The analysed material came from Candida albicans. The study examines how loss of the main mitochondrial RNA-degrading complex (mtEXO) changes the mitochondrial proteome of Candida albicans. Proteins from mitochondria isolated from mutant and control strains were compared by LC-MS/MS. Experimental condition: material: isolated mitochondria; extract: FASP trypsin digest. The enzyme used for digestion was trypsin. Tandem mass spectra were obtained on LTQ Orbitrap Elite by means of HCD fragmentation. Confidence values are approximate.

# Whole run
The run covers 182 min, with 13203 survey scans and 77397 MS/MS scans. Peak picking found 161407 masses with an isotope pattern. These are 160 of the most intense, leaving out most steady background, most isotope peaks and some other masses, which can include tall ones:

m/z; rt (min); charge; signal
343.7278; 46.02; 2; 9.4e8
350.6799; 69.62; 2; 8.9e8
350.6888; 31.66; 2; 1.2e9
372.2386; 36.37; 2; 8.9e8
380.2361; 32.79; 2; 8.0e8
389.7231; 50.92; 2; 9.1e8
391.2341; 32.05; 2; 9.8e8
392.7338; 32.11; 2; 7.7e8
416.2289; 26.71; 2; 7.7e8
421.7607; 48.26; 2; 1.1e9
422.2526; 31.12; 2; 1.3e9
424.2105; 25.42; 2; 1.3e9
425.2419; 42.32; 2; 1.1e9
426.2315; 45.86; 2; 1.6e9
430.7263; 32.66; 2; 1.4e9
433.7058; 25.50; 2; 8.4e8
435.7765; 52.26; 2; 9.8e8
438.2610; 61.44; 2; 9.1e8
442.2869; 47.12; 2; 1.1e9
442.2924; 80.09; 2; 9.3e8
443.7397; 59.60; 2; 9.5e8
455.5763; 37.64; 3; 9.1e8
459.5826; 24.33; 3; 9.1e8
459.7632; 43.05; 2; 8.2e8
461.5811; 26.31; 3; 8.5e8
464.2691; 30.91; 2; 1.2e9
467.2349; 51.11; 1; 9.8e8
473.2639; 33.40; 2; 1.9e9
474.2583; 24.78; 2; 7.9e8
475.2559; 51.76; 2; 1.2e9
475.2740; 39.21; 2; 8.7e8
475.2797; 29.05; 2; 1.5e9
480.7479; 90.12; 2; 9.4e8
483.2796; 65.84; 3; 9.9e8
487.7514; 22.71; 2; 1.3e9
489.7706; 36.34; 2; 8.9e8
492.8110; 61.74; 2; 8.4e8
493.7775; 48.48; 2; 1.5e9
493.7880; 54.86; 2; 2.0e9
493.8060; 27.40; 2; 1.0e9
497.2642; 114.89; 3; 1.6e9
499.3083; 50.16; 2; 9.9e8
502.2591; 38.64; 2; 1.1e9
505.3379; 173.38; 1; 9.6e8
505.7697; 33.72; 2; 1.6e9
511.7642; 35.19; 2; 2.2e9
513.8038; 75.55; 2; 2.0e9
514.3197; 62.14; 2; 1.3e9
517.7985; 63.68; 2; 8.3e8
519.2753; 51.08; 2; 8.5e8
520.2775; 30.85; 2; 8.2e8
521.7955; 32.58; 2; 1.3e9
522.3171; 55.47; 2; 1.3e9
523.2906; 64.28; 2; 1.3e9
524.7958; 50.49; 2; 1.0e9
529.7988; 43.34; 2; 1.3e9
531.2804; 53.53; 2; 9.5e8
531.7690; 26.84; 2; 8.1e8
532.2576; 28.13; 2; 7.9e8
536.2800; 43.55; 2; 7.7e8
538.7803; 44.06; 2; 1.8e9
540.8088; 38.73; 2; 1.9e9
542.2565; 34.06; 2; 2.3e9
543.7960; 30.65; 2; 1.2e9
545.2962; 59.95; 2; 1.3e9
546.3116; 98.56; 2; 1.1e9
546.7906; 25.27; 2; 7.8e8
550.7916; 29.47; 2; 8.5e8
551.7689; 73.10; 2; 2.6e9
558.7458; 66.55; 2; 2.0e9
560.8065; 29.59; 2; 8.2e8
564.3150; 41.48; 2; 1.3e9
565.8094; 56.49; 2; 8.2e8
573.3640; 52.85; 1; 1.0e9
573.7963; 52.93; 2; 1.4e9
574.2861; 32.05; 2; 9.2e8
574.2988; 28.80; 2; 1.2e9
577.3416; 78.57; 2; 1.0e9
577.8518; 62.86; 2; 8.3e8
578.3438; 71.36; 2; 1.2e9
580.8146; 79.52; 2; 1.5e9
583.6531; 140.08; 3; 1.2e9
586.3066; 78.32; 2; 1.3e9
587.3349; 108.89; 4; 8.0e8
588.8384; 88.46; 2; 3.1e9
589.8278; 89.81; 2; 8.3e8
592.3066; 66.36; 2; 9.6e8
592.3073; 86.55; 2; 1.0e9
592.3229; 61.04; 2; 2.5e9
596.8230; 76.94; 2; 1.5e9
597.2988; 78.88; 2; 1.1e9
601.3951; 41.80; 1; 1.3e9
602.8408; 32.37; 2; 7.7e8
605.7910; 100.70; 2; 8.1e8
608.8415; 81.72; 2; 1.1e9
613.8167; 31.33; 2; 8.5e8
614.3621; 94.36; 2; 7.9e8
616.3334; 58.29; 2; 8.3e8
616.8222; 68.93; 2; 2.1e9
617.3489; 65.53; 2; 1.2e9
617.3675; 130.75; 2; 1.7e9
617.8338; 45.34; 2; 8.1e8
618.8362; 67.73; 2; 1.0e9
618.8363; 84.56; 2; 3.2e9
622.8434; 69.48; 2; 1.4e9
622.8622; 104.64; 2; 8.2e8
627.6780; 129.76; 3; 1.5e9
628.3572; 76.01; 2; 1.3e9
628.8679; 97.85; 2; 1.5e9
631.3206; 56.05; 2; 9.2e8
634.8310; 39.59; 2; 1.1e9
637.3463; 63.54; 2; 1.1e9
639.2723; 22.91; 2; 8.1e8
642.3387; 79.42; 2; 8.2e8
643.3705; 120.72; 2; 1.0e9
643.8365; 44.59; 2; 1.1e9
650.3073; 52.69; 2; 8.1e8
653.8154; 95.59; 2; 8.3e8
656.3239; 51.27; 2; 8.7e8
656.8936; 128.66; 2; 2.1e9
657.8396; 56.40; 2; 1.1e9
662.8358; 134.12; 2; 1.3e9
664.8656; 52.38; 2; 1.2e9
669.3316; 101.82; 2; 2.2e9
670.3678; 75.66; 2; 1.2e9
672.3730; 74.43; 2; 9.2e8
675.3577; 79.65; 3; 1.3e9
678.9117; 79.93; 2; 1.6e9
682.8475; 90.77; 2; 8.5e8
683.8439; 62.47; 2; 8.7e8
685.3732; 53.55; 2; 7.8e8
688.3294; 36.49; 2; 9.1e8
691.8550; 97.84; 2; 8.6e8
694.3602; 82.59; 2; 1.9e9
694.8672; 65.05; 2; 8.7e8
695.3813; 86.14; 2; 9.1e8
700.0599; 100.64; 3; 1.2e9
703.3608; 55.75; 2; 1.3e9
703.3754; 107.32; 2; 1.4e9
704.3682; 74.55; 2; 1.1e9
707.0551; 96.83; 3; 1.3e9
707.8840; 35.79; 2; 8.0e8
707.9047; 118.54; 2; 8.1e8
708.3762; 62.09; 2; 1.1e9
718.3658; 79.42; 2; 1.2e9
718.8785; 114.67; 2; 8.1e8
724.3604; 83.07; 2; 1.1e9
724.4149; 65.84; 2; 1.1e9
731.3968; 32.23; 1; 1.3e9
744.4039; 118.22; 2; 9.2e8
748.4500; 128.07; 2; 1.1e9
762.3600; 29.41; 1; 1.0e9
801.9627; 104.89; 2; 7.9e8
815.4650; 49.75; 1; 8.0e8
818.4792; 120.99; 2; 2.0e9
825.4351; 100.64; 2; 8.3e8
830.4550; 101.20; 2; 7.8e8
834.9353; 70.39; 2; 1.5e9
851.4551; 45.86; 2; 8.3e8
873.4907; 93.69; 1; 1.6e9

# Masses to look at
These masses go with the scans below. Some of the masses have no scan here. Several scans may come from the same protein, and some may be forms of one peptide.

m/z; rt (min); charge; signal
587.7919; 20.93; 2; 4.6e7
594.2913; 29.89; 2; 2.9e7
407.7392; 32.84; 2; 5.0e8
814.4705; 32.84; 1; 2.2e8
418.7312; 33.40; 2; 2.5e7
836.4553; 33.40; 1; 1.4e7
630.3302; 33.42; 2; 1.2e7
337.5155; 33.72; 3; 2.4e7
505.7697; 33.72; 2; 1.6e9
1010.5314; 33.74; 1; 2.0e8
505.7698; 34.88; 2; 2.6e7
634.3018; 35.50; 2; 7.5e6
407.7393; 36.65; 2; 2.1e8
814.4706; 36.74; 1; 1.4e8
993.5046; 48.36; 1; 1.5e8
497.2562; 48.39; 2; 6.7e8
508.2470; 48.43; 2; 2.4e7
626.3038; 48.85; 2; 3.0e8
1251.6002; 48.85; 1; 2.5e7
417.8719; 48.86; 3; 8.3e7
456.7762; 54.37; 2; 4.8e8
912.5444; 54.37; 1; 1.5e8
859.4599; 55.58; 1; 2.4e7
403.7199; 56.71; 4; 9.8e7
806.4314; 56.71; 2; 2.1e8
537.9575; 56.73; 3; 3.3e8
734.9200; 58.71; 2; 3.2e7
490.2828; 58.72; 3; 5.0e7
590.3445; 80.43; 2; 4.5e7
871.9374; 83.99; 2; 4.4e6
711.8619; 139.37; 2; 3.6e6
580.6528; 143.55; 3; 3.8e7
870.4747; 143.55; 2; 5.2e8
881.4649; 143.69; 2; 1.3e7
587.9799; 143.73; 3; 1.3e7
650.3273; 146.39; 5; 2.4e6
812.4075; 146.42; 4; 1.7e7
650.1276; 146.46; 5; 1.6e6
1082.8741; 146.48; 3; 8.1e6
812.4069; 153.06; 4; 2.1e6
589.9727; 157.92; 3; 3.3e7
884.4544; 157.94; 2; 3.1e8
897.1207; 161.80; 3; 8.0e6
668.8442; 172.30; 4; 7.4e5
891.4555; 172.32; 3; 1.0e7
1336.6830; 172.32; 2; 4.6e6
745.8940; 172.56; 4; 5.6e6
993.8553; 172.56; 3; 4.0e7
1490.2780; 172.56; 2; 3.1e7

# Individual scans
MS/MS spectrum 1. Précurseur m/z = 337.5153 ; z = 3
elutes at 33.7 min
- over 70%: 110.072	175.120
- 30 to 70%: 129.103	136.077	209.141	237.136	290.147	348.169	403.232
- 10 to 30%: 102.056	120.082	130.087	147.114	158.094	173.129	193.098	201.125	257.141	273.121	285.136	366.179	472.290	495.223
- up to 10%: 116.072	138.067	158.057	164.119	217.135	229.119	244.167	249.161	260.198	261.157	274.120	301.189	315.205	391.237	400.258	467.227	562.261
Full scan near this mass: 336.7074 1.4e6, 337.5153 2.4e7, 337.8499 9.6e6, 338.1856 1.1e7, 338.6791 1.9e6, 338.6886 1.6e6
Candidate: HVEELIDR
Estimated confidence: 0.99
Other candidates: n/a
Protein: Citrate synthase (CIT1, A0A1D8PSH3)
Marked peaks: E immonium = 102.056, H immonium = 110.072, y1-17 = 158.094, y1 = 175.120, VE-28 internal = 201.125, a2 = 209.141, VE internal = 229.119, b2 = 237.136, y2-17 = 273.121, y2 = 290.147, b3-18 = 348.169, b3 = 366.179, y3 = 403.232, a4 = 467.227, b4 = 495.223

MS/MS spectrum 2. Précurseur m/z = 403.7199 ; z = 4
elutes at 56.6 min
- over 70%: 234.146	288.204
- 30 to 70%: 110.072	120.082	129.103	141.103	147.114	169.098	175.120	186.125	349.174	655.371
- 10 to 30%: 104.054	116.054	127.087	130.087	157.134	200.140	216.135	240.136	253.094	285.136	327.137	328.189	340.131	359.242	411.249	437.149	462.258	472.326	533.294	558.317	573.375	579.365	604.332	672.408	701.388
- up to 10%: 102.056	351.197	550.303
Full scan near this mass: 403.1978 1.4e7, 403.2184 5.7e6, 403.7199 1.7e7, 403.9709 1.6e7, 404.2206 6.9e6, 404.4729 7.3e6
Candidate: NVFHDGKLPAAIDSK
Estimated confidence: 0.99
Other candidates: n/a
Protein: Citrate synthase (CIT1, A0A1D8PSH3)
Marked peaks: H immonium = 110.072, F immonium = 120.082, y1-18 = 129.103, y1-17 = 130.087, PA-28 internal = 141.103, y1 = 147.114, PA internal = 169.098, a2 = 186.125, y2-18 = 216.135, y2 = 234.146, PAA internal = 240.136, HD internal = 253.094, FH internal = 285.136, b6-17^2+ = 327.137, y3 = 349.174, y7^2+ = 351.197, y4 = 462.258, y5 = 533.294, y6 = 604.332, y7 = 701.388

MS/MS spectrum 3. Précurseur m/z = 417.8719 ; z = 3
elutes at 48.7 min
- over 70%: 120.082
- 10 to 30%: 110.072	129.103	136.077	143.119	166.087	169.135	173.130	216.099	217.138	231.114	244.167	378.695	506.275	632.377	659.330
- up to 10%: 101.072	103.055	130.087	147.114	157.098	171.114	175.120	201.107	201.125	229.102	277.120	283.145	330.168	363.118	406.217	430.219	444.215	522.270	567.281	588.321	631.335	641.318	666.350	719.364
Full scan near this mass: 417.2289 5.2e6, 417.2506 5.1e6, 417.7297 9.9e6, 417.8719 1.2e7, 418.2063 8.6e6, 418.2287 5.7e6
Candidate: SPSHLHPMAQF
Estimated confidence: 0.99
Other candidates: n/a
Protein: Citrate synthase (CIT1, A0A1D8PSH3)
Marked peaks: Q immonium = 101.072, H immonium = 110.072, F immonium = 120.082, a2 = 157.098, y1 = 166.087, y2-17 = 277.120, b6^2+ = 330.168, b7^2+ = 378.695, b8^2+ = 444.215, b5 = 522.270, a6 = 631.335, b6-18 = 641.318, b6 = 659.330

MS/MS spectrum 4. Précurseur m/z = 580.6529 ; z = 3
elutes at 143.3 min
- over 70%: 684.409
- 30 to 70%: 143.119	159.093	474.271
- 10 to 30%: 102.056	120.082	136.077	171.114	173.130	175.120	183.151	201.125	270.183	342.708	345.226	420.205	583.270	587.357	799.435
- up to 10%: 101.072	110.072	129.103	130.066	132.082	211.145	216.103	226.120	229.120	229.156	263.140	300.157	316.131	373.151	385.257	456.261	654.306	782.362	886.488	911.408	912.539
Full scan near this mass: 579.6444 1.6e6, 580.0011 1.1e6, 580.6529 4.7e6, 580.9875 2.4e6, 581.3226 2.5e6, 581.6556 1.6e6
Candidate: GLVWEGSVLDPIEGIR
Estimated confidence: 0.99
Other candidates: n/a
Protein: Citrate synthase (CIT1, A0A1D8PSH3)
Marked peaks: E immonium = 102.056, a2 = 143.119, W immonium = 159.093, b2 = 171.114, y1 = 175.120, PI-28 internal = 183.151, LD-28 internal = 201.125, PI internal = 211.145, LD internal = 229.120, b3 = 270.183, IEG internal = 300.157, WE internal = 316.131, y6^2+ = 342.708, y3 = 345.226, WEG internal = 373.151, b4 = 456.261, y4 = 474.271, y5 = 587.357, y6 = 684.409, y7 = 799.435

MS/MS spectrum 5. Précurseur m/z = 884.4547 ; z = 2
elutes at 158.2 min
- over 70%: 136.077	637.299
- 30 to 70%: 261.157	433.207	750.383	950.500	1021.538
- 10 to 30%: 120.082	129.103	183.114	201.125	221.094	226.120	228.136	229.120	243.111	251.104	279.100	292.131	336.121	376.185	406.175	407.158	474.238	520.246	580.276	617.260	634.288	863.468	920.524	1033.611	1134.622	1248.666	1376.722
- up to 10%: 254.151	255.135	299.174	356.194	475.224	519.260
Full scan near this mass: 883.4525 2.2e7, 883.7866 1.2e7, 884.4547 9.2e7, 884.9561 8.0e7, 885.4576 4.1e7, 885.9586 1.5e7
Candidate: LDYGANLASLLGFGDNK
Estimated confidence: 0.99
Other candidates: n/a
Protein: Citrate synthase (CIT1, A0A1D8PSH3)
Marked peaks: F immonium = 120.082, y1-18 = 129.103, Y immonium = 136.077, a2 = 201.125, YG internal = 221.094, NL internal = 228.136, b2 = 229.120, GAN internal = 243.111, DY-28 internal = 251.104, y2 = 261.157, DY internal = 279.100, YGA internal = 292.131, ANL internal = 299.174, DYG internal = 336.121, GANL internal = 356.194, y3 = 376.185, YGAN internal = 406.175, DYGA internal = 407.158, y4 = 433.207, b5 = 520.246, y5 = 580.276, b6-17 = 617.260, b6 = 634.288, y6 = 637.299, y7 = 750.383, y8 = 863.468, y9 = 950.500, y10 = 1021.538, y11 = 1134.622, y12 = 1248.666, y14 = 1376.722

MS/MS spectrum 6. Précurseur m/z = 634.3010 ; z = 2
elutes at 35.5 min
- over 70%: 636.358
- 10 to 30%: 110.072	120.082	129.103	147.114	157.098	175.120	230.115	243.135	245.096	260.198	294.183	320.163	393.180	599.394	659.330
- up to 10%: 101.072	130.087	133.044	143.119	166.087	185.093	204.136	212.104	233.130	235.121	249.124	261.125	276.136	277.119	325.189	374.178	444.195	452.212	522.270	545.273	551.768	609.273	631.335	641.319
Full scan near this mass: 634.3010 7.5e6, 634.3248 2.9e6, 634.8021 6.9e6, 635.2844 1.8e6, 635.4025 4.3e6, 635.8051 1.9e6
Relative to scan 3, the neutral mass is about 15.99 Da heavier. The peaks in common include scan 3's b5, b6 and y1. Moved by the same mass, divided by the ion's charge: scan 3's b8^2+ to 452.212.
Candidate: SPSHLHPM(ox)AQF
Estimated confidence: 0.99
Other candidates: n/a
Protein: Citrate synthase (CIT1, A0A1D8PSH3)
Marked peaks: Q immonium = 101.072, H immonium = 110.072, F immonium = 120.082, a2 = 157.098, y1 = 166.087, b2 = 185.093, y2-18 = 276.136, y2-17 = 277.119, PM(ox)AQ internal = 444.195, b8^2+ = 452.212, b5 = 522.270, y5-64 = 545.273, y5 = 609.273, a6 = 631.335, b6-18 = 641.319, b6 = 659.330

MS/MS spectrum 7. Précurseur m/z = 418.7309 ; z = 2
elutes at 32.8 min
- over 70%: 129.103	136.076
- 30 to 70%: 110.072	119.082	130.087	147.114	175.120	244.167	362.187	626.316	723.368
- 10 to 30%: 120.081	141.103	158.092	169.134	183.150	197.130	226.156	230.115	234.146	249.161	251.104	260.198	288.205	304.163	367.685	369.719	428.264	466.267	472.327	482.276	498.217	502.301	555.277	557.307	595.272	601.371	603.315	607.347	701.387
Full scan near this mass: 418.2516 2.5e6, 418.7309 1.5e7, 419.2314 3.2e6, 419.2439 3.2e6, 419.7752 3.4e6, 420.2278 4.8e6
Candidate: LPAAIDSK with a sodium ion in place of a proton (+21.982 Da); the site is not settled
Estimated confidence: 0.90
Other candidates: n/a
Protein: Citrate synthase (CIT1, A0A1D8PSH3)
Marked peaks: y1-18 = 129.103, y1-17 = 130.087, y1 = 147.114, a2 = 183.150, y2 = 234.146, y7^2+ = 362.187, y5 = 555.277, b6 = 603.315, y6 = 626.316, y7 = 723.368

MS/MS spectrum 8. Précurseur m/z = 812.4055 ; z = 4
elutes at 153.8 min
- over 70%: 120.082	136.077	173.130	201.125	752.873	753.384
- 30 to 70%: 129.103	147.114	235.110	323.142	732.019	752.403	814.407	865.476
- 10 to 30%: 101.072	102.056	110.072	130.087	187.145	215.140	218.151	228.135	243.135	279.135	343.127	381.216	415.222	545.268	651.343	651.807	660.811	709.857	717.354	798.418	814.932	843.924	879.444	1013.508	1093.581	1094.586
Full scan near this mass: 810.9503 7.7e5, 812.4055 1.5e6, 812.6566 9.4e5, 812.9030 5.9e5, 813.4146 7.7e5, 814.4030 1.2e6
Candidate: SPSHLHPMAQFSIAVTALESESQFAQAYAK
Estimated confidence: 0.90
Other candidates: n/a
Protein: Citrate synthase (CIT1, A0A1D8PSH3)
Marked peaks: Q immonium = 101.072, E immonium = 102.056, H immonium = 110.072, F immonium = 120.082, y1-18 = 129.103, y1-17 = 130.087, Y immonium = 136.077, y1 = 147.114, y2-17 = 201.125, LE-28 internal = 215.140, y2 = 218.151, FS internal = 235.110, LE internal = 243.135, y3 = 381.216, TALE internal = 415.222, y6 = 651.343, b12-18^2+ = 651.807, b12^2+ = 660.811, b13^2+ = 717.354, b14^2+ = 752.873, y7 = 798.418, b16-18^2+ = 843.924, b17-18^2+ = 879.444, y9 = 1013.508

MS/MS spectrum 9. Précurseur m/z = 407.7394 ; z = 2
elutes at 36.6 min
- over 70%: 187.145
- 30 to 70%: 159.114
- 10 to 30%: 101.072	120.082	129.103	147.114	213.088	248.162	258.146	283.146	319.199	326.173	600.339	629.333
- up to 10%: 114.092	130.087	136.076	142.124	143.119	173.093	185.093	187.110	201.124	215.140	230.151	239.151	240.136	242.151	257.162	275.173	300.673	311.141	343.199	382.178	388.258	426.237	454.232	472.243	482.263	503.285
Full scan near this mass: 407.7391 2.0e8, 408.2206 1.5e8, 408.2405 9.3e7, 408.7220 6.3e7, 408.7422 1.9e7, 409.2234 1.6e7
Candidate: TIPDIQK
Estimated confidence: 0.90
Other candidates: n/a
Protein: Citrate synthase (CIT1, A0A1D8PSH3)
Marked peaks: Q immonium = 101.072, y1-18 = 129.103, y1-17 = 130.087, y1 = 147.114, PD-28 internal = 185.093, a2 = 187.145, PD internal = 213.088, b2 = 215.140, IQ internal = 242.151, y2-18 = 257.162, y2-17 = 258.146, y2 = 275.173, y5^2+ = 300.673, IPD internal = 326.173, y3 = 388.258, PDIQ internal = 454.232, y4 = 503.285, y5 = 600.339

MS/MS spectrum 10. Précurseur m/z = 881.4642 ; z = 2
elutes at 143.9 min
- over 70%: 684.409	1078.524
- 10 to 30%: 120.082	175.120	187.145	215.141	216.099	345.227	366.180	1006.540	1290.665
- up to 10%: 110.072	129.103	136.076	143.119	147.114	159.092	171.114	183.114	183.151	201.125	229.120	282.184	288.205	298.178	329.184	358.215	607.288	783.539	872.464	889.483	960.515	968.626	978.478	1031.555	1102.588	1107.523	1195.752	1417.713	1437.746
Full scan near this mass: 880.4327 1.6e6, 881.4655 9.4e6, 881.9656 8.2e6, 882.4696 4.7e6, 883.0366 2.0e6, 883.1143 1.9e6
Candidate: GLVWEGSVLDPIEGIR and a sodium ion in place of a proton (+21.982 Da), position not fixed by the fragments
Estimated confidence: 0.40
Other candidates: n/a
Protein: Citrate synthase (CIT1, A0A1D8PSH3), if the peptide is right
Marked peaks: a2 = 143.119, W immonium = 159.092, b2 = 171.114, y1 = 175.120, LD-28 internal = 201.125, LD internal = 229.120, y2 = 288.205, y3 = 345.227, b5 = 607.288, y6 = 684.409, p-18^2+ = 872.464, b10 = 1078.524, b13 = 1417.713

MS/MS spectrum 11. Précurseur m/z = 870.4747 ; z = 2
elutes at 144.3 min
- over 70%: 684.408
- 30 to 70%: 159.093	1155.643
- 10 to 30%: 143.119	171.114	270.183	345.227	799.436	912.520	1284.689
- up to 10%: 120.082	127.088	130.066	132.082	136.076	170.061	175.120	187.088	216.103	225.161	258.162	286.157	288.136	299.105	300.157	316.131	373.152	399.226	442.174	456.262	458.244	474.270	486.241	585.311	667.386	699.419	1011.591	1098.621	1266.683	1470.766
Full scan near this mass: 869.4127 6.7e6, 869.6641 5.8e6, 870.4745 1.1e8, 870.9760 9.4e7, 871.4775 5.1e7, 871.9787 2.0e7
Same neutral mass as scan 4, at another charge. The peaks in common include that scan's b2, b3, b4, y1, y3, y4, y6 and y7.
Candidate: GLVWEGSVLDPIEGIR
Estimated confidence: 0.99
Other candidates: n/a
Protein: Citrate synthase (CIT1, A0A1D8PSH3)
Marked peaks: a2 = 143.119, W immonium = 159.093, b2 = 171.114, y1 = 175.120, VW-28 internal = 258.162, b3 = 270.183, VW internal = 286.157, WE-28 internal = 288.136, IEG internal = 300.157, WE internal = 316.131, y3 = 345.227, WEG internal = 373.152, b4 = 456.262, y4 = 474.270, b5 = 585.311, y6-17 = 667.386, y6 = 684.408, y7 = 799.436, y8 = 912.520, y9 = 1011.591, y10 = 1098.621, y11 = 1155.643, b12 = 1266.683, y12 = 1284.689, y13 = 1470.766

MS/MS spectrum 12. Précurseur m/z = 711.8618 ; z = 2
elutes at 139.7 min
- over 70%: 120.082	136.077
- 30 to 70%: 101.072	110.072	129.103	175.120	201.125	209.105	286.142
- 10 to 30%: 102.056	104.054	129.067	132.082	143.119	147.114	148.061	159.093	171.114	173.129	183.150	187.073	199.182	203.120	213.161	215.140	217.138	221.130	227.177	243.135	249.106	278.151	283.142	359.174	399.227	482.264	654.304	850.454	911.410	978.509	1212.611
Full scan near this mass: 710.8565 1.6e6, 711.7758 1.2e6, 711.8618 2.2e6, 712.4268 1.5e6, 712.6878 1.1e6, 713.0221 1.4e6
Candidate: GEVLLEQAYGGMR
Estimated confidence: 0.99
Other candidates: n/a
Protein: Citrate synthase (CIT1, A0A1D8PSH3)
Marked peaks: Q immonium = 101.072, E immonium = 102.056, M immonium = 104.054, Y immonium = 136.077, y1 = 175.120, b2 = 187.073, b3 = 286.142, b4 = 399.227, y6 = 654.304, y8 = 911.410

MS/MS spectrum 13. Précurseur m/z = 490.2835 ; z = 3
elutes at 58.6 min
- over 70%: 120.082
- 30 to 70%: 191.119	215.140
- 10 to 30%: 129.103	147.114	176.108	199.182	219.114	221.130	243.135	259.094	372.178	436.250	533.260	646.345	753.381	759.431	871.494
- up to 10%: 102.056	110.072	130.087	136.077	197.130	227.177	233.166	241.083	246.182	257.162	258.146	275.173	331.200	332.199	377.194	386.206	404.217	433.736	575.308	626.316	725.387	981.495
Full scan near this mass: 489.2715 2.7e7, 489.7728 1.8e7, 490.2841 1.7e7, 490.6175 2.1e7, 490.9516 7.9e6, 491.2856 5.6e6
Candidate: LEEILPAKAEEVK
Estimated confidence: 0.98
Other candidates: n/a
Protein: Citrate synthase (CIT1, A0A1D8PSH3)
Marked peaks: E immonium = 102.056, y1-18 = 129.103, y1-17 = 130.087, y1 = 147.114, a2 = 215.140, b2 = 243.135, y2 = 246.182, b3 = 372.178, y8^2+ = 436.250, y5 = 575.308, PAKAEE internal = 626.316, y8 = 871.494

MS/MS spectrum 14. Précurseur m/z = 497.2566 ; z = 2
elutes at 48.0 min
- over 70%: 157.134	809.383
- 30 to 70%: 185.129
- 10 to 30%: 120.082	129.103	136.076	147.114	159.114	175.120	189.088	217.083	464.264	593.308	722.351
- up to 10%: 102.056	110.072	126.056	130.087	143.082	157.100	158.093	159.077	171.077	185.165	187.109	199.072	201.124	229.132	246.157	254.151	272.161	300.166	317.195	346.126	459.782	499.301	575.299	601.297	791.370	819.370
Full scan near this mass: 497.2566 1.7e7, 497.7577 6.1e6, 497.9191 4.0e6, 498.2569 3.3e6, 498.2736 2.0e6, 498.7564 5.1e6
Candidate: ALSEEFAAR
Estimated confidence: 0.99
Other candidates: n/a
Protein: Citrate synthase (CIT1, A0A1D8PSH3)
Marked peaks: E immonium = 102.056, F immonium = 120.082, AA internal = 143.082, a2 = 157.134, y1-17 = 158.093, y1 = 175.120, b2 = 185.129, SE-28 internal = 189.088, SE-18 internal = 199.072, LS internal = 201.124, SE internal = 217.083, y2-17 = 229.132, y2 = 246.157, b3-18 = 254.151, b3 = 272.161, y3-17 = 300.166, y3 = 317.195, SEE internal = 346.126, y4 = 464.264, y5-18 = 575.299, y5 = 593.308, y6 = 722.351, y7-18 = 791.370, y7 = 809.383

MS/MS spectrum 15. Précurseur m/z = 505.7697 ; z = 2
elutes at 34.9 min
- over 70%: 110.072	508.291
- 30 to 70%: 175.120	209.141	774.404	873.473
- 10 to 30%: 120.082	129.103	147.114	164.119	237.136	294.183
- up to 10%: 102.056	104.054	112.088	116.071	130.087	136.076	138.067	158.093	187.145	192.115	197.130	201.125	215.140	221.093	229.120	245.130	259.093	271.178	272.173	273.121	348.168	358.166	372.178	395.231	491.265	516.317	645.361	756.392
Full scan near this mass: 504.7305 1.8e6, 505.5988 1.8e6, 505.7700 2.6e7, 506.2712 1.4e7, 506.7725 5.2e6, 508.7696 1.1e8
Candidate: HVEELIDR
Estimated confidence: 0.99
Other candidates: n/a
Protein: Citrate synthase (CIT1, A0A1D8PSH3)
Marked peaks: E immonium = 102.056, H immonium = 110.072, R-17 immonium = 112.088, y1-17 = 158.093, y1 = 175.120, VE-28 internal = 201.125, a2 = 209.141, VE internal = 229.120, b2 = 237.136, EE internal = 259.093, y2-17 = 273.121, b3-18 = 348.168, EEL internal = 372.178, y4 = 516.317, y5 = 645.361, y6-18 = 756.392, y6 = 774.404, y7 = 873.473

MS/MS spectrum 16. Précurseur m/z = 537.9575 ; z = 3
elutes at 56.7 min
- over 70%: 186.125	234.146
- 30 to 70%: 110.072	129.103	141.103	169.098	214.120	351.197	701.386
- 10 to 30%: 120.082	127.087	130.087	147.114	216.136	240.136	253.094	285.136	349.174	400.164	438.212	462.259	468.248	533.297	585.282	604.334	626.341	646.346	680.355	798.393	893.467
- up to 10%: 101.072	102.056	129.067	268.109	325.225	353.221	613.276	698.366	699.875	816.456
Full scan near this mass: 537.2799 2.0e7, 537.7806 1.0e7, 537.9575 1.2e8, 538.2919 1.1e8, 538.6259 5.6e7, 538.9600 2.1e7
The same neutral mass as scan 2, at another charge and at about the same time. Shared peaks include scan 2's y1, y2, y3, y4, y5, y6, y7 and y7^2+.
Candidate: NVFHDGKLPAAIDSK
Estimated confidence: 0.99
Other candidates: n/a
Protein: Citrate synthase (CIT1, A0A1D8PSH3)
Marked peaks: H immonium = 110.072, F immonium = 120.082, y1-18 = 129.103, y1-17 = 130.087, PA-28 internal = 141.103, y1 = 147.114, PA internal = 169.098, a2 = 186.125, b2 = 214.120, y2-18 = 216.136, y2 = 234.146, PAA internal = 240.136, HD internal = 253.094, FH internal = 285.136, y3 = 349.174, y7^2+ = 351.197, LPAA internal = 353.221, FHD internal = 400.164, HDGK internal = 438.212, y4 = 462.259, PAAID internal = 468.248, y5 = 533.297, a5 = 585.282, y6 = 604.334, b5 = 613.276, y12^2+ = 626.341, y13^2+ = 699.875, y7 = 701.386, b7 = 798.393, b8-18 = 893.467

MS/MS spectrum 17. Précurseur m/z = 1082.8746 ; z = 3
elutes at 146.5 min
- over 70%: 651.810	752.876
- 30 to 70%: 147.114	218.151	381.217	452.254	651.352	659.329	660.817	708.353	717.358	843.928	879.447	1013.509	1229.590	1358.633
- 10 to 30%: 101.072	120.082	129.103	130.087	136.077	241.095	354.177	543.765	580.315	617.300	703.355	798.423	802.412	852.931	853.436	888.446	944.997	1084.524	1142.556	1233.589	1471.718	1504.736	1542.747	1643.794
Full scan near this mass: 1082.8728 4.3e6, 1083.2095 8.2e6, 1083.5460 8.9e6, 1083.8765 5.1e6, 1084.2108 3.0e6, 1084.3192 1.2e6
Same neutral mass as scan 8, in a different charge state, but 7 min earlier. Shared peaks include that scan's b13^2+, b14^2+, y1, y2, y3, y6, y7 and y9.
Candidate: SPSHLHPMAQFSIAVTALESESQFAQAYAK
Estimated confidence: 0.99
Other candidates: n/a
Protein: Citrate synthase (CIT1, A0A1D8PSH3)
Marked peaks: Q immonium = 101.072, F immonium = 120.082, y1-18 = 129.103, y1-17 = 130.087, Y immonium = 136.077, y1 = 147.114, y2 = 218.151, y3 = 381.217, y4 = 452.254, b10^2+ = 543.765, y5 = 580.315, b11^2+ = 617.300, y6 = 651.352, b12-18^2+ = 651.810, b6 = 659.329, b12^2+ = 660.817, b13-18^2+ = 708.353, b13^2+ = 717.358, b14^2+ = 752.876, y7 = 798.423, b15^2+ = 802.412, b16-18^2+ = 843.928, b16^2+ = 852.931, b16^2+ isotope = 853.436, b17-18^2+ = 879.447, b17^2+ = 888.446, b18^2+ = 944.997, y9 = 1013.509, y10 = 1142.556, y11 = 1229.590, b11 = 1233.589, y12 = 1358.633, y13 = 1471.718, b14 = 1504.736, y14 = 1542.747, y15 = 1643.794

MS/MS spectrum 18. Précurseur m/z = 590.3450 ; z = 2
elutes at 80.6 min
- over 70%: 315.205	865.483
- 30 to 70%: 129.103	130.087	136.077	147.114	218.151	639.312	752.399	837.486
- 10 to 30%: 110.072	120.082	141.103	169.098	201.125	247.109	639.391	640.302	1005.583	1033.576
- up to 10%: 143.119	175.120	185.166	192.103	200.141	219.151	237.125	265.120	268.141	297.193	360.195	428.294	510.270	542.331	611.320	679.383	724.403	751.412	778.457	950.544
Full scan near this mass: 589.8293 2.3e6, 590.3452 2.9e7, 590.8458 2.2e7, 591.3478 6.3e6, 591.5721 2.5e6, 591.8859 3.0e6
Candidate: (pyro)-QRLEEILPAK
Estimated confidence: 0.99
Other candidates: n/a
Protein: Citrate synthase (CIT1, A0A1D8PSH3)
Marked peaks: y1-18 = 129.103, y1-17 = 130.087, PA-28 internal = 141.103, y1 = 147.114, PA internal = 169.098, y2-18 = 200.141, y2-17 = 201.125, y2 = 218.151, b2 = 268.141, y3-18 = 297.193, y3 = 315.205, y4 = 428.294, b4 = 510.270, a5 = 611.320, b5 = 639.312, a6 = 724.403, b6 = 752.399, a7 = 837.486, b7 = 865.483, a9 = 1005.583, b9 = 1033.576

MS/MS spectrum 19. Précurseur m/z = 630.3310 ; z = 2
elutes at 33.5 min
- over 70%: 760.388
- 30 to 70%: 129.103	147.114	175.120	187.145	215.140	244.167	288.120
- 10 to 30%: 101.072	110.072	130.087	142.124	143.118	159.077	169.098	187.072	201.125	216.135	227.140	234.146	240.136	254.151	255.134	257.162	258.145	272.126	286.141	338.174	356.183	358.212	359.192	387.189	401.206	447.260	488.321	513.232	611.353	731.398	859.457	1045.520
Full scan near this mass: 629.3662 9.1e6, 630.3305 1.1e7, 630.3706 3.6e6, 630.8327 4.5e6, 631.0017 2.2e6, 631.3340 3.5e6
Candidate: LTGEVPTDAQTK
Estimated confidence: 0.90
Other candidates: n/a
Protein: Citrate synthase (CIT1, A0A1D8PSH3)
Marked peaks: Q immonium = 101.072, y1-18 = 129.103, y1-17 = 130.087, y1 = 147.114, TG internal = 159.077, GE internal = 187.072, a2 = 187.145, b2 = 215.140, a3 = 244.167, b3-18 = 254.151, GEV internal = 286.141, TGE internal = 288.120, y3-18 = 358.212, y3-17 = 359.192, TGEV internal = 387.189, b4 = 401.206, y4 = 447.260, PTDAQ internal = 513.232, y7 = 760.388, y8 = 859.457, y10 = 1045.520

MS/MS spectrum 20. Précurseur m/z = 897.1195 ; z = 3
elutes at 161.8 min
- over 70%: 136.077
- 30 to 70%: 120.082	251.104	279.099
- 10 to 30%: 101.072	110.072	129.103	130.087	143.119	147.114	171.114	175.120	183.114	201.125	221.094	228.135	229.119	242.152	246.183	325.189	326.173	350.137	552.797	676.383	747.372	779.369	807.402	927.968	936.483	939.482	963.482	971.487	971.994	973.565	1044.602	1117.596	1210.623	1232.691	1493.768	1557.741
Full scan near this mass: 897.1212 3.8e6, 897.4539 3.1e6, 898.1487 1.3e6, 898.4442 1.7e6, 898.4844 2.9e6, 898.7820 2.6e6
Candidate: LDYGANLASLLGFGDNKEFVELM(ox)R selected as M+1
Estimated confidence: 0.60
Other candidates: n/a
Protein: Citrate synthase (CIT1, A0A1D8PSH3), if the peptide is right
Marked peaks: F immonium = 120.082, Y immonium = 136.077, y1 = 175.120, a2 = 201.125, b2 = 229.119, b7 = 747.372, y13^2+ = 779.369, y17^2+ = 971.487, y17^2+ isotope = 971.994, y9-64 = 1117.596, y13 = 1557.741

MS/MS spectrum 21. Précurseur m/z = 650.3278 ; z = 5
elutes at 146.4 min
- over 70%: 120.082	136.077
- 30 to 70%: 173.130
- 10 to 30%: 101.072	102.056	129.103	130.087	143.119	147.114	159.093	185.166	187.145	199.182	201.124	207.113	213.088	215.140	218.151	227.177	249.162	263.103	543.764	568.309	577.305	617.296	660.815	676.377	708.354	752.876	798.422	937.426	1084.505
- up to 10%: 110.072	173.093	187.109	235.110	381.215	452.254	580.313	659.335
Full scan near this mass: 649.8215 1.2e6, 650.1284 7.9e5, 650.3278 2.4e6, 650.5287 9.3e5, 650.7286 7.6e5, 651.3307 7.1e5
Candidate: SPSHLHPMAQFSIAVTALESESQFAQAYAK selected as M+1
Estimated confidence: 0.90
Other candidates: n/a
Protein: Citrate synthase (CIT1, A0A1D8PSH3)
Marked peaks: Q immonium = 101.072, E immonium = 102.056, H immonium = 110.072, F immonium = 120.082, y1-18 = 129.103, y1-17 = 130.087, Y immonium = 136.077, y1 = 147.114, TA internal = 173.093, y2-17 = 201.124, FS-28 internal = 207.113, y2 = 218.151, FS internal = 235.110, y3 = 381.215, y4 = 452.254, b10^2+ = 543.764, y5 = 580.313, b11^2+ = 617.296, b6 = 659.335, b12^2+ = 660.815, b13-18^2+ = 708.354, b14^2+ = 752.876, y7 = 798.422

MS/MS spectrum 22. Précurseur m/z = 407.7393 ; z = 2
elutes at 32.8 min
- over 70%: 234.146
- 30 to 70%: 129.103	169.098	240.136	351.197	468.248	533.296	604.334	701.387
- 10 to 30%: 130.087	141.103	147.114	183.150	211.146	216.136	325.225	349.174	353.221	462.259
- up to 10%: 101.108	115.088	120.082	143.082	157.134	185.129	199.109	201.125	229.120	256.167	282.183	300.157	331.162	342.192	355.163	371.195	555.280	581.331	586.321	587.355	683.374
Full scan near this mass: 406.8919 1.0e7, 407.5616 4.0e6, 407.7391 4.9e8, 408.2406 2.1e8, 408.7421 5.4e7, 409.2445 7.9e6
Compared with scan 7, the neutral mass is about 21.98 Da lighter. Shared peaks include that scan's y1 and y2. Shifted by that mass, divided by the ion's charge: scan 7's b6 to 581.331, y5 to 533.296, y6 to 604.334, y7 to 701.387, y7^2+ to 351.197.
Candidate: LPAAIDSK
Estimated confidence: 0.99
Other candidates: n/a
Protein: Citrate synthase (CIT1, A0A1D8PSH3)
Marked peaks: K immonium = 101.108, AA-28 internal = 115.088, y1-18 = 129.103, y1-17 = 130.087, PA-28 internal = 141.103, AA internal = 143.082, y1 = 147.114, AI-28 internal = 157.134, PA internal = 169.098, a2 = 183.150, AI internal = 185.129, ID-28 internal = 201.125, b2 = 211.146, y2-18 = 216.136, ID internal = 229.120, y2 = 234.146, PAA internal = 240.136, AAI internal = 256.167, b3 = 282.183, AID internal = 300.157, a4 = 325.225, y3-18 = 331.162, y7-18^2+ = 342.192, y3 = 349.174, y7^2+ = 351.197, b4 = 353.221, AAID internal = 371.195, y4 = 462.259, PAAID internal = 468.248, y5 = 533.296, PAAIDS internal = 555.280, b6 = 581.331, y6-18 = 586.321, y6 = 604.334, y7-18 = 683.374, y7 = 701.387

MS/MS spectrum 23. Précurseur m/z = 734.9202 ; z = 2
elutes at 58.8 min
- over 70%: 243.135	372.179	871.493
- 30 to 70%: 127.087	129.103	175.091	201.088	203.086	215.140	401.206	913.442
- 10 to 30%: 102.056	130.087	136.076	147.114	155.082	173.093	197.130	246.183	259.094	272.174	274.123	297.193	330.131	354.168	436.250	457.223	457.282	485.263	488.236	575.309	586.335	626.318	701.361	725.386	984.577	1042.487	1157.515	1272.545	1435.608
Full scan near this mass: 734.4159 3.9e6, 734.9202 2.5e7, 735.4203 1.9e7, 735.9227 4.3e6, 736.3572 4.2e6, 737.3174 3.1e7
Same neutral mass as scan 13, at another charge and at about the same time. The peaks in common include scan 13's b2, b3, y1, y2, y5, y8 and y8^2+.
Candidate: LEEILPAKAEEVK
Estimated confidence: 0.99
Other candidates: n/a
Protein: Citrate synthase (CIT1, A0A1D8PSH3)
Marked peaks: E immonium = 102.056, y1-18 = 129.103, y1-17 = 130.087, y1 = 147.114, AE-28 internal = 173.093, AE internal = 201.088, a2 = 215.140, b2 = 243.135, y2 = 246.183, EE internal = 259.094, PAK internal = 297.193, AEE internal = 330.131, b3-18 = 354.168, b3 = 372.179, y8^2+ = 436.250, b4 = 485.263, y5 = 575.309, PAKAEE internal = 626.318, y8 = 871.493, y9 = 984.577

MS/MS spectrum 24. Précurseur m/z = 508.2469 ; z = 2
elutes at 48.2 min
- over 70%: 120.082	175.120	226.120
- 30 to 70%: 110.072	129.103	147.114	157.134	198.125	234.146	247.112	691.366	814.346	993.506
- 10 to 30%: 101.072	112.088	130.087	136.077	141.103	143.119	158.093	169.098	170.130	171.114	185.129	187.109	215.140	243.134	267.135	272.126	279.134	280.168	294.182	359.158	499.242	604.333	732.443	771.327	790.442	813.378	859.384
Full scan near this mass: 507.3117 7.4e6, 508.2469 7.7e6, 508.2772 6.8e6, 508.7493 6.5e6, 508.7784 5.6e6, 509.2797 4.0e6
Candidate: unknown

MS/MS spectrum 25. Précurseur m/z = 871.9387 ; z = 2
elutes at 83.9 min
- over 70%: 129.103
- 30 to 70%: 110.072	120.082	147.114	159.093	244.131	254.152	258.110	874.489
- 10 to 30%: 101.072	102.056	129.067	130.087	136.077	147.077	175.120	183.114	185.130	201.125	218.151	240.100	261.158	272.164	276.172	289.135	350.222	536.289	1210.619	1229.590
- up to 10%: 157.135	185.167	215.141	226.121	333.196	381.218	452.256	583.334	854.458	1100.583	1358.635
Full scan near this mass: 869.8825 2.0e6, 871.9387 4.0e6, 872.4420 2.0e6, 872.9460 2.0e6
Compared with scan 8, the neutral mass is about 1503.73 Da lighter. Recurring here: that scan's y1, y2 and y3.
Candidate: VTALESESQFAQAYAK
Estimated confidence: 0.99
Other candidates: n/a
Protein: Citrate synthase (CIT1, A0A1D8PSH3)
Marked peaks: Q immonium = 101.072, E immonium = 102.056, F immonium = 120.082, y1-18 = 129.103, y1-17 = 130.087, Y immonium = 136.077, y1 = 147.114, b2-18 = 183.114, b2 = 201.125, y2 = 218.151, b3-18 = 254.152, b3 = 272.164, y3 = 381.218, y4 = 452.256, y11 = 1229.590, y12 = 1358.635

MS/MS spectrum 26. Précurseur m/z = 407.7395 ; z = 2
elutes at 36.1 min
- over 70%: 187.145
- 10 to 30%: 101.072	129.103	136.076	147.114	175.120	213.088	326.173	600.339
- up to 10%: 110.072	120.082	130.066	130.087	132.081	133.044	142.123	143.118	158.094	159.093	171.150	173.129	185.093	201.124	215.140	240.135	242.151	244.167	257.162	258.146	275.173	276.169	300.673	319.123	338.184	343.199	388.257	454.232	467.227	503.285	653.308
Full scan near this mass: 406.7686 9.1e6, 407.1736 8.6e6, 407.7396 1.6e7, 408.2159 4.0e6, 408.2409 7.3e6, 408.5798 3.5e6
Same precursor as scan 9. Shared peaks include scan 9's b2, y1, y2, y3, y4, y5 and y5^2+.
Candidate: TIPDIQK
Estimated confidence: 0.90
Other candidates: n/a
Protein: Citrate synthase (CIT1, A0A1D8PSH3)
Marked peaks: Q immonium = 101.072, y1-18 = 129.103, y1-17 = 130.087, y1 = 147.114, PD-28 internal = 185.093, a2 = 187.145, PD internal = 213.088, b2 = 215.140, IQ internal = 242.151, y2-18 = 257.162, y2-17 = 258.146, y2 = 275.173, y5^2+ = 300.673, IPD internal = 326.173, y3 = 388.257, PDIQ internal = 454.232, y4 = 503.285, y5 = 600.339

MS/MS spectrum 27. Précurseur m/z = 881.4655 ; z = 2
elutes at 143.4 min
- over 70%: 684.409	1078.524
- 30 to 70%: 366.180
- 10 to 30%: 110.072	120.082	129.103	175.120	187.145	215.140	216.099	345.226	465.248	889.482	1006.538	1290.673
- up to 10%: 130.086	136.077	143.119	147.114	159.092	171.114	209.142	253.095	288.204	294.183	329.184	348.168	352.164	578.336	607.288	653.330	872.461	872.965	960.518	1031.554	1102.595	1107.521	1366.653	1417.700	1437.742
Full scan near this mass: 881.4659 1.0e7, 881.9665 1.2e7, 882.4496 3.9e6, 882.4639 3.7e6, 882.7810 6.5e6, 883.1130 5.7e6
Candidate: GLVWEGSVLDPIEGIR plus a sodium ion in place of a proton (+21.982 Da), site not determined
Estimated confidence: 0.40
Other candidates: n/a
Protein: Citrate synthase (CIT1, A0A1D8PSH3), if the peptide is right
Marked peaks: a2 = 143.119, W immonium = 159.092, b2 = 171.114, y1 = 175.120, y2 = 288.204, y3 = 345.226, b5 = 607.288, y6 = 684.409, p-18^2+ = 872.461, p-18^2+ isotope = 872.965, b10 = 1078.524, b13 = 1417.700

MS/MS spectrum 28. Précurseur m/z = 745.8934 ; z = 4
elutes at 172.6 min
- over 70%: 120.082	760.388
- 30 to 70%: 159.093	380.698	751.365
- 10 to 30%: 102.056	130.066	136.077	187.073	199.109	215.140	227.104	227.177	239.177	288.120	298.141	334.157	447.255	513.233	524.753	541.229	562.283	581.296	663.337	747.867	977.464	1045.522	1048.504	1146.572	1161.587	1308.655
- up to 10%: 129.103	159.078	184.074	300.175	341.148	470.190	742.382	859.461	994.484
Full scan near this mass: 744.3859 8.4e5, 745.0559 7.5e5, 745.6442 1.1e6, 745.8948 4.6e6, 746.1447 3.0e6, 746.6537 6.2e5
Candidate: APGGEEPLPEALFWLLLTGEVPTDAQTK selected as M+1
Estimated confidence: 0.90
Other candidates: n/a
Protein: Citrate synthase (CIT1, A0A1D8PSH3)
Marked peaks: E immonium = 102.056, F immonium = 120.082, y1-18 = 129.103, TG internal = 159.078, W immonium = 159.093, GE internal = 187.073, PT internal = 199.109, LT internal = 215.140, EP internal = 227.104, LL internal = 227.177, TGE internal = 288.120, PEA internal = 298.141, WL internal = 300.175, FW internal = 334.157, PGGE internal = 341.148, y7^2+ = 380.698, y4 = 447.255, PGGEE internal = 470.190, a6 = 513.233, b6 = 541.229, y5 = 562.283, y6 = 663.337, y7-18 = 742.382, b8 = 751.365, y7 = 760.388, y8 = 859.461, b10 = 977.464, y10 = 1045.522, b11 = 1048.504, y11 = 1146.572, b12 = 1161.587, b13 = 1308.655

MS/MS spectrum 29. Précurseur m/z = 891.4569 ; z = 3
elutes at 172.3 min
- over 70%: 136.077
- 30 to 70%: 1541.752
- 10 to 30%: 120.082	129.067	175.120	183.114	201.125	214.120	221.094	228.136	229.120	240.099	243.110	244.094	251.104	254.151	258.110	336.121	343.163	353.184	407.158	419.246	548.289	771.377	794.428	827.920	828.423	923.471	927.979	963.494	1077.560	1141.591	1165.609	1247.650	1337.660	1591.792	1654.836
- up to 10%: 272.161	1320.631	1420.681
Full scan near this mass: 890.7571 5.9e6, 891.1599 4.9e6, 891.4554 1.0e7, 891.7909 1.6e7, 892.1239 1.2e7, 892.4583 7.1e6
Against scan 5, this peptide measures about 904.45 Da heavier. Recurring here: scan 5's b2. Moved by the same mass: that scan's y2 to 1165.609 (y9 here), y4 to 1337.660 (y11 here), y6 to 1541.752 (y13 here), y7 to 1654.836 (y14 here).
Candidate: LDYGANLASLLGFGDNKEFVELMR
Estimated confidence: 0.99
Other candidates: n/a
Protein: Citrate synthase (CIT1, A0A1D8PSH3)
Marked peaks: F immonium = 120.082, GA internal = 129.067, Y immonium = 136.077, y1 = 175.120, a2 = 201.125, YG internal = 221.094, NL internal = 228.136, b2 = 229.120, GAN internal = 243.110, LAS-18 internal = 254.151, LAS internal = 272.161, DYG internal = 336.121, DYGA internal = 407.158, y3 = 419.246, y4 = 548.289, y13^2+ = 771.377, y6 = 794.428, y14^2+ = 827.920, y14^2+ isotope = 828.423, y7 = 923.471, y16^2+ = 927.979, y17^2+ = 963.494, y9 = 1165.609, y11-17 = 1320.631, y11 = 1337.660, y13 = 1541.752, y14 = 1654.836

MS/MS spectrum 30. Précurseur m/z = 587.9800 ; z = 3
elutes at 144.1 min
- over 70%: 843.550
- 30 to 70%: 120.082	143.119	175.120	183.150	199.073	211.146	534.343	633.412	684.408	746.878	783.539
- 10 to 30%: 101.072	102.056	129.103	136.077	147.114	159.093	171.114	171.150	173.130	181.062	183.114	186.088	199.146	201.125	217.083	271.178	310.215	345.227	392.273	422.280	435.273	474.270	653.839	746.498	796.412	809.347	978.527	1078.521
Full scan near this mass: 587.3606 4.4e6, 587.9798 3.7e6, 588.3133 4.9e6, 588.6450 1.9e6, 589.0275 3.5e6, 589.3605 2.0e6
Candidate: GLVWEGSVLDPIEGIR with a sodium ion in place of a proton (+21.982 Da); the site is not settled
Estimated confidence: 0.40
Other candidates: n/a
Protein: Citrate synthase (CIT1, A0A1D8PSH3), if the peptide is right
Marked peaks: E immonium = 102.056, a2 = 143.119, W immonium = 159.093, b2 = 171.114, y1 = 175.120, y2-17 = 271.178, y3 = 345.227, y4 = 474.270, y12^2+ = 653.839, y6 = 684.408, y13^2+ = 746.878, y14^2+ = 796.412, b10 = 1078.521

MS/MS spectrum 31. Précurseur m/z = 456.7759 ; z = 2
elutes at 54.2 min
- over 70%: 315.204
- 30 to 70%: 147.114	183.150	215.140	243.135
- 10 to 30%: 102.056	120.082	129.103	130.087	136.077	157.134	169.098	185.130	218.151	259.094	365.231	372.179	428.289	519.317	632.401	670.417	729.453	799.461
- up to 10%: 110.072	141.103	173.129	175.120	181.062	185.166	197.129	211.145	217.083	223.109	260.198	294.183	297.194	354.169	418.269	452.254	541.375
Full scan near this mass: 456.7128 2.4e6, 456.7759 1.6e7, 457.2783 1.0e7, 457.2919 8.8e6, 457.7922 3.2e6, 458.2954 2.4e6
Compared with scan 23, this peptide measures about 556.29 Da lighter. Recurring here: that scan's b2, b3 and y1. Moved by the same mass: scan 23's y8 to 315.204 (y3 here), y9 to 428.289 (y4 here).
Candidate: LEEILPAK
Estimated confidence: 0.99
Other candidates: n/a
Protein: Citrate synthase (CIT1, A0A1D8PSH3)
Marked peaks: E immonium = 102.056, y1-18 = 129.103, y1-17 = 130.087, PA-28 internal = 141.103, y1 = 147.114, PA internal = 169.098, LP-28 internal = 183.150, LP internal = 211.145, a2 = 215.140, y2 = 218.151, b2 = 243.135, EE internal = 259.094, y3-18 = 297.194, y3 = 315.204, b3-18 = 354.169, b3 = 372.179, y4 = 428.289, y5 = 541.375, y6 = 670.417, y7 = 799.461

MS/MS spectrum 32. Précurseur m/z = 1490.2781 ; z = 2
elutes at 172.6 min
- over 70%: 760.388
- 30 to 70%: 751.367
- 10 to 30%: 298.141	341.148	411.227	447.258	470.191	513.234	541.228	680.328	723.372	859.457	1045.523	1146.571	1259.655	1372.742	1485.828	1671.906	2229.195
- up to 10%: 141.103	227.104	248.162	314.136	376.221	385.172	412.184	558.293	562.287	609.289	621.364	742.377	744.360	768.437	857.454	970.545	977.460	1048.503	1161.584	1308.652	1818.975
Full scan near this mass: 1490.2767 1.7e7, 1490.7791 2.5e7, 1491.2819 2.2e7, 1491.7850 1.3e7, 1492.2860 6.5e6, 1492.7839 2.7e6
Compared with scan 19, this peptide measures about 1719.89 Da heavier. Recurring here: that scan's y4, y7, y8 and y10.
Candidate: APGGEEPLPEALFWLLLTGEVPTDAQTK
Estimated confidence: 0.99
Other candidates: n/a
Protein: Citrate synthase (CIT1, A0A1D8PSH3)
Marked peaks: a2 = 141.103, EP internal = 227.104, y2 = 248.162, PEA internal = 298.141, PTD internal = 314.136, PGGE internal = 341.148, y3 = 376.221, PTDA internal = 385.172, LPEA internal = 411.227, b5 = 412.184, y4 = 447.258, PGGEE internal = 470.191, a6 = 513.234, b6 = 541.228, PEALF internal = 558.293, y5 = 562.287, PLPEAL internal = 621.364, a8 = 723.372, y7-18 = 742.377, b8 = 751.367, y7 = 760.388, y8 = 859.457, b10 = 977.460, y10 = 1045.523, b11 = 1048.503, y11 = 1146.571, b12 = 1161.584, y12 = 1259.655, b13 = 1308.652, y13 = 1372.742, y14 = 1485.828, y15 = 1671.906, y16 = 1818.975, y20 = 2229.195

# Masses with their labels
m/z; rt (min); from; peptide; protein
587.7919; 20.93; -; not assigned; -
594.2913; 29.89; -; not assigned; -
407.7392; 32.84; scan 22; LPAAIDSK; CIT1
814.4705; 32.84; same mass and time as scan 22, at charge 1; LPAAIDSK; CIT1
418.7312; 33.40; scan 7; LPAAIDSK with a sodium ion in place of a proton (+21.982 Da); the site is not settled; CIT1
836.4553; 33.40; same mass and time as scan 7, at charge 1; LPAAIDSK and a sodium ion in place of a proton (+21.982 Da), position not fixed by the fragments; CIT1
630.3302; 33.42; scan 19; LTGEVPTDAQTK; CIT1
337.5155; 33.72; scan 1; HVEELIDR; CIT1
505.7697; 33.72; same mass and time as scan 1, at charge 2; HVEELIDR; CIT1
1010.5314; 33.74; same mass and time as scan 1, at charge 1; HVEELIDR; CIT1
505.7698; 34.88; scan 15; HVEELIDR; CIT1
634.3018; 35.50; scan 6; SPSHLHPM(ox)AQF; CIT1
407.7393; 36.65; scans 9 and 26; TIPDIQK; CIT1
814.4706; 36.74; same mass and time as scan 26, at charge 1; TIPDIQK; CIT1
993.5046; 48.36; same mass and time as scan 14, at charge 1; ALSEEFAAR; CIT1
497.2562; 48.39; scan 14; ALSEEFAAR; CIT1
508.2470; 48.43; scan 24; not assigned; -
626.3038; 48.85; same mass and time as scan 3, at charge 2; SPSHLHPMAQF; CIT1
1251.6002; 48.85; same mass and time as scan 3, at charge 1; SPSHLHPMAQF; CIT1
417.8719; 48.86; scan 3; SPSHLHPMAQF; CIT1
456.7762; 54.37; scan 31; LEEILPAK; CIT1
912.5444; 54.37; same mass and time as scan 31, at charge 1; LEEILPAK; CIT1
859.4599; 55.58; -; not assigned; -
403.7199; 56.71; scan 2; NVFHDGKLPAAIDSK; CIT1
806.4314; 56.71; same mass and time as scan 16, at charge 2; NVFHDGKLPAAIDSK; CIT1
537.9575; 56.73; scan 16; NVFHDGKLPAAIDSK; CIT1
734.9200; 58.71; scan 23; LEEILPAKAEEVK; CIT1
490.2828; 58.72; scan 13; LEEILPAKAEEVK; CIT1
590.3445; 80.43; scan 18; (pyro)-QRLEEILPAK; CIT1
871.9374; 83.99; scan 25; VTALESESQFAQAYAK; CIT1
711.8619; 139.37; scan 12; GEVLLEQAYGGMR; CIT1
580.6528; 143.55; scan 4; GLVWEGSVLDPIEGIR; CIT1
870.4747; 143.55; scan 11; GLVWEGSVLDPIEGIR; CIT1
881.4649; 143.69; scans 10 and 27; GLVWEGSVLDPIEGIR with a sodium ion in place of a proton (+21.982 Da) (unlocalised) (only a guess); CIT1, if the peptide is right
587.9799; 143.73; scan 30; GLVWEGSVLDPIEGIR with a sodium ion in place of a proton (+21.982 Da); the site is not settled (only a guess); CIT1, if the peptide is right
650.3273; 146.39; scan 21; SPSHLHPMAQFSIAVTALESESQFAQAYAK selected as M+1; CIT1
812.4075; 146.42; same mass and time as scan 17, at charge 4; SPSHLHPMAQFSIAVTALESESQFAQAYAK; CIT1
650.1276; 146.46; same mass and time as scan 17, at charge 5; SPSHLHPMAQFSIAVTALESESQFAQAYAK; CIT1
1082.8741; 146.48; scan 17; SPSHLHPMAQFSIAVTALESESQFAQAYAK; CIT1
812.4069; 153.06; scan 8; SPSHLHPMAQFSIAVTALESESQFAQAYAK; CIT1
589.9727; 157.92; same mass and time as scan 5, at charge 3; LDYGANLASLLGFGDNK; CIT1
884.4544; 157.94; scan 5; LDYGANLASLLGFGDNK; CIT1
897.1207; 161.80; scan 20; LDYGANLASLLGFGDNKEFVELM(ox)R selected as M+1 (uncertain); CIT1, if the peptide is right
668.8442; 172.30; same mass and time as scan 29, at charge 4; LDYGANLASLLGFGDNKEFVELMR; CIT1
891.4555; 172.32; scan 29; LDYGANLASLLGFGDNKEFVELMR; CIT1
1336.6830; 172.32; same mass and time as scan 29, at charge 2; LDYGANLASLLGFGDNKEFVELMR; CIT1
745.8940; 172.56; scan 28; APGGEEPLPEALFWLLLTGEVPTDAQTK selected as M+1; CIT1
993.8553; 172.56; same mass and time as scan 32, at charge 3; APGGEEPLPEALFWLLLTGEVPTDAQTK; CIT1
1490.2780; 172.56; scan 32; APGGEEPLPEALFWLLLTGEVPTDAQTK; CIT1

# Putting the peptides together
- Scans 1, 2, 3, 4, 5, 6, 7, 8, 9, 11, 12, 13, 14, 15, 16, 17, 18, 19, 21, 22, 23, 25, 26, 28, 29, 31 and 32: 17 peptides of Citrate synthase (CIT1, A0A1D8PSH3). These scans cover residues 34-48, 60-72, 76-91, 96-102, 107-143, 149-186 and 218-256 of its 467 residues. Scans 10, 20, 27 and 30 may belong here too.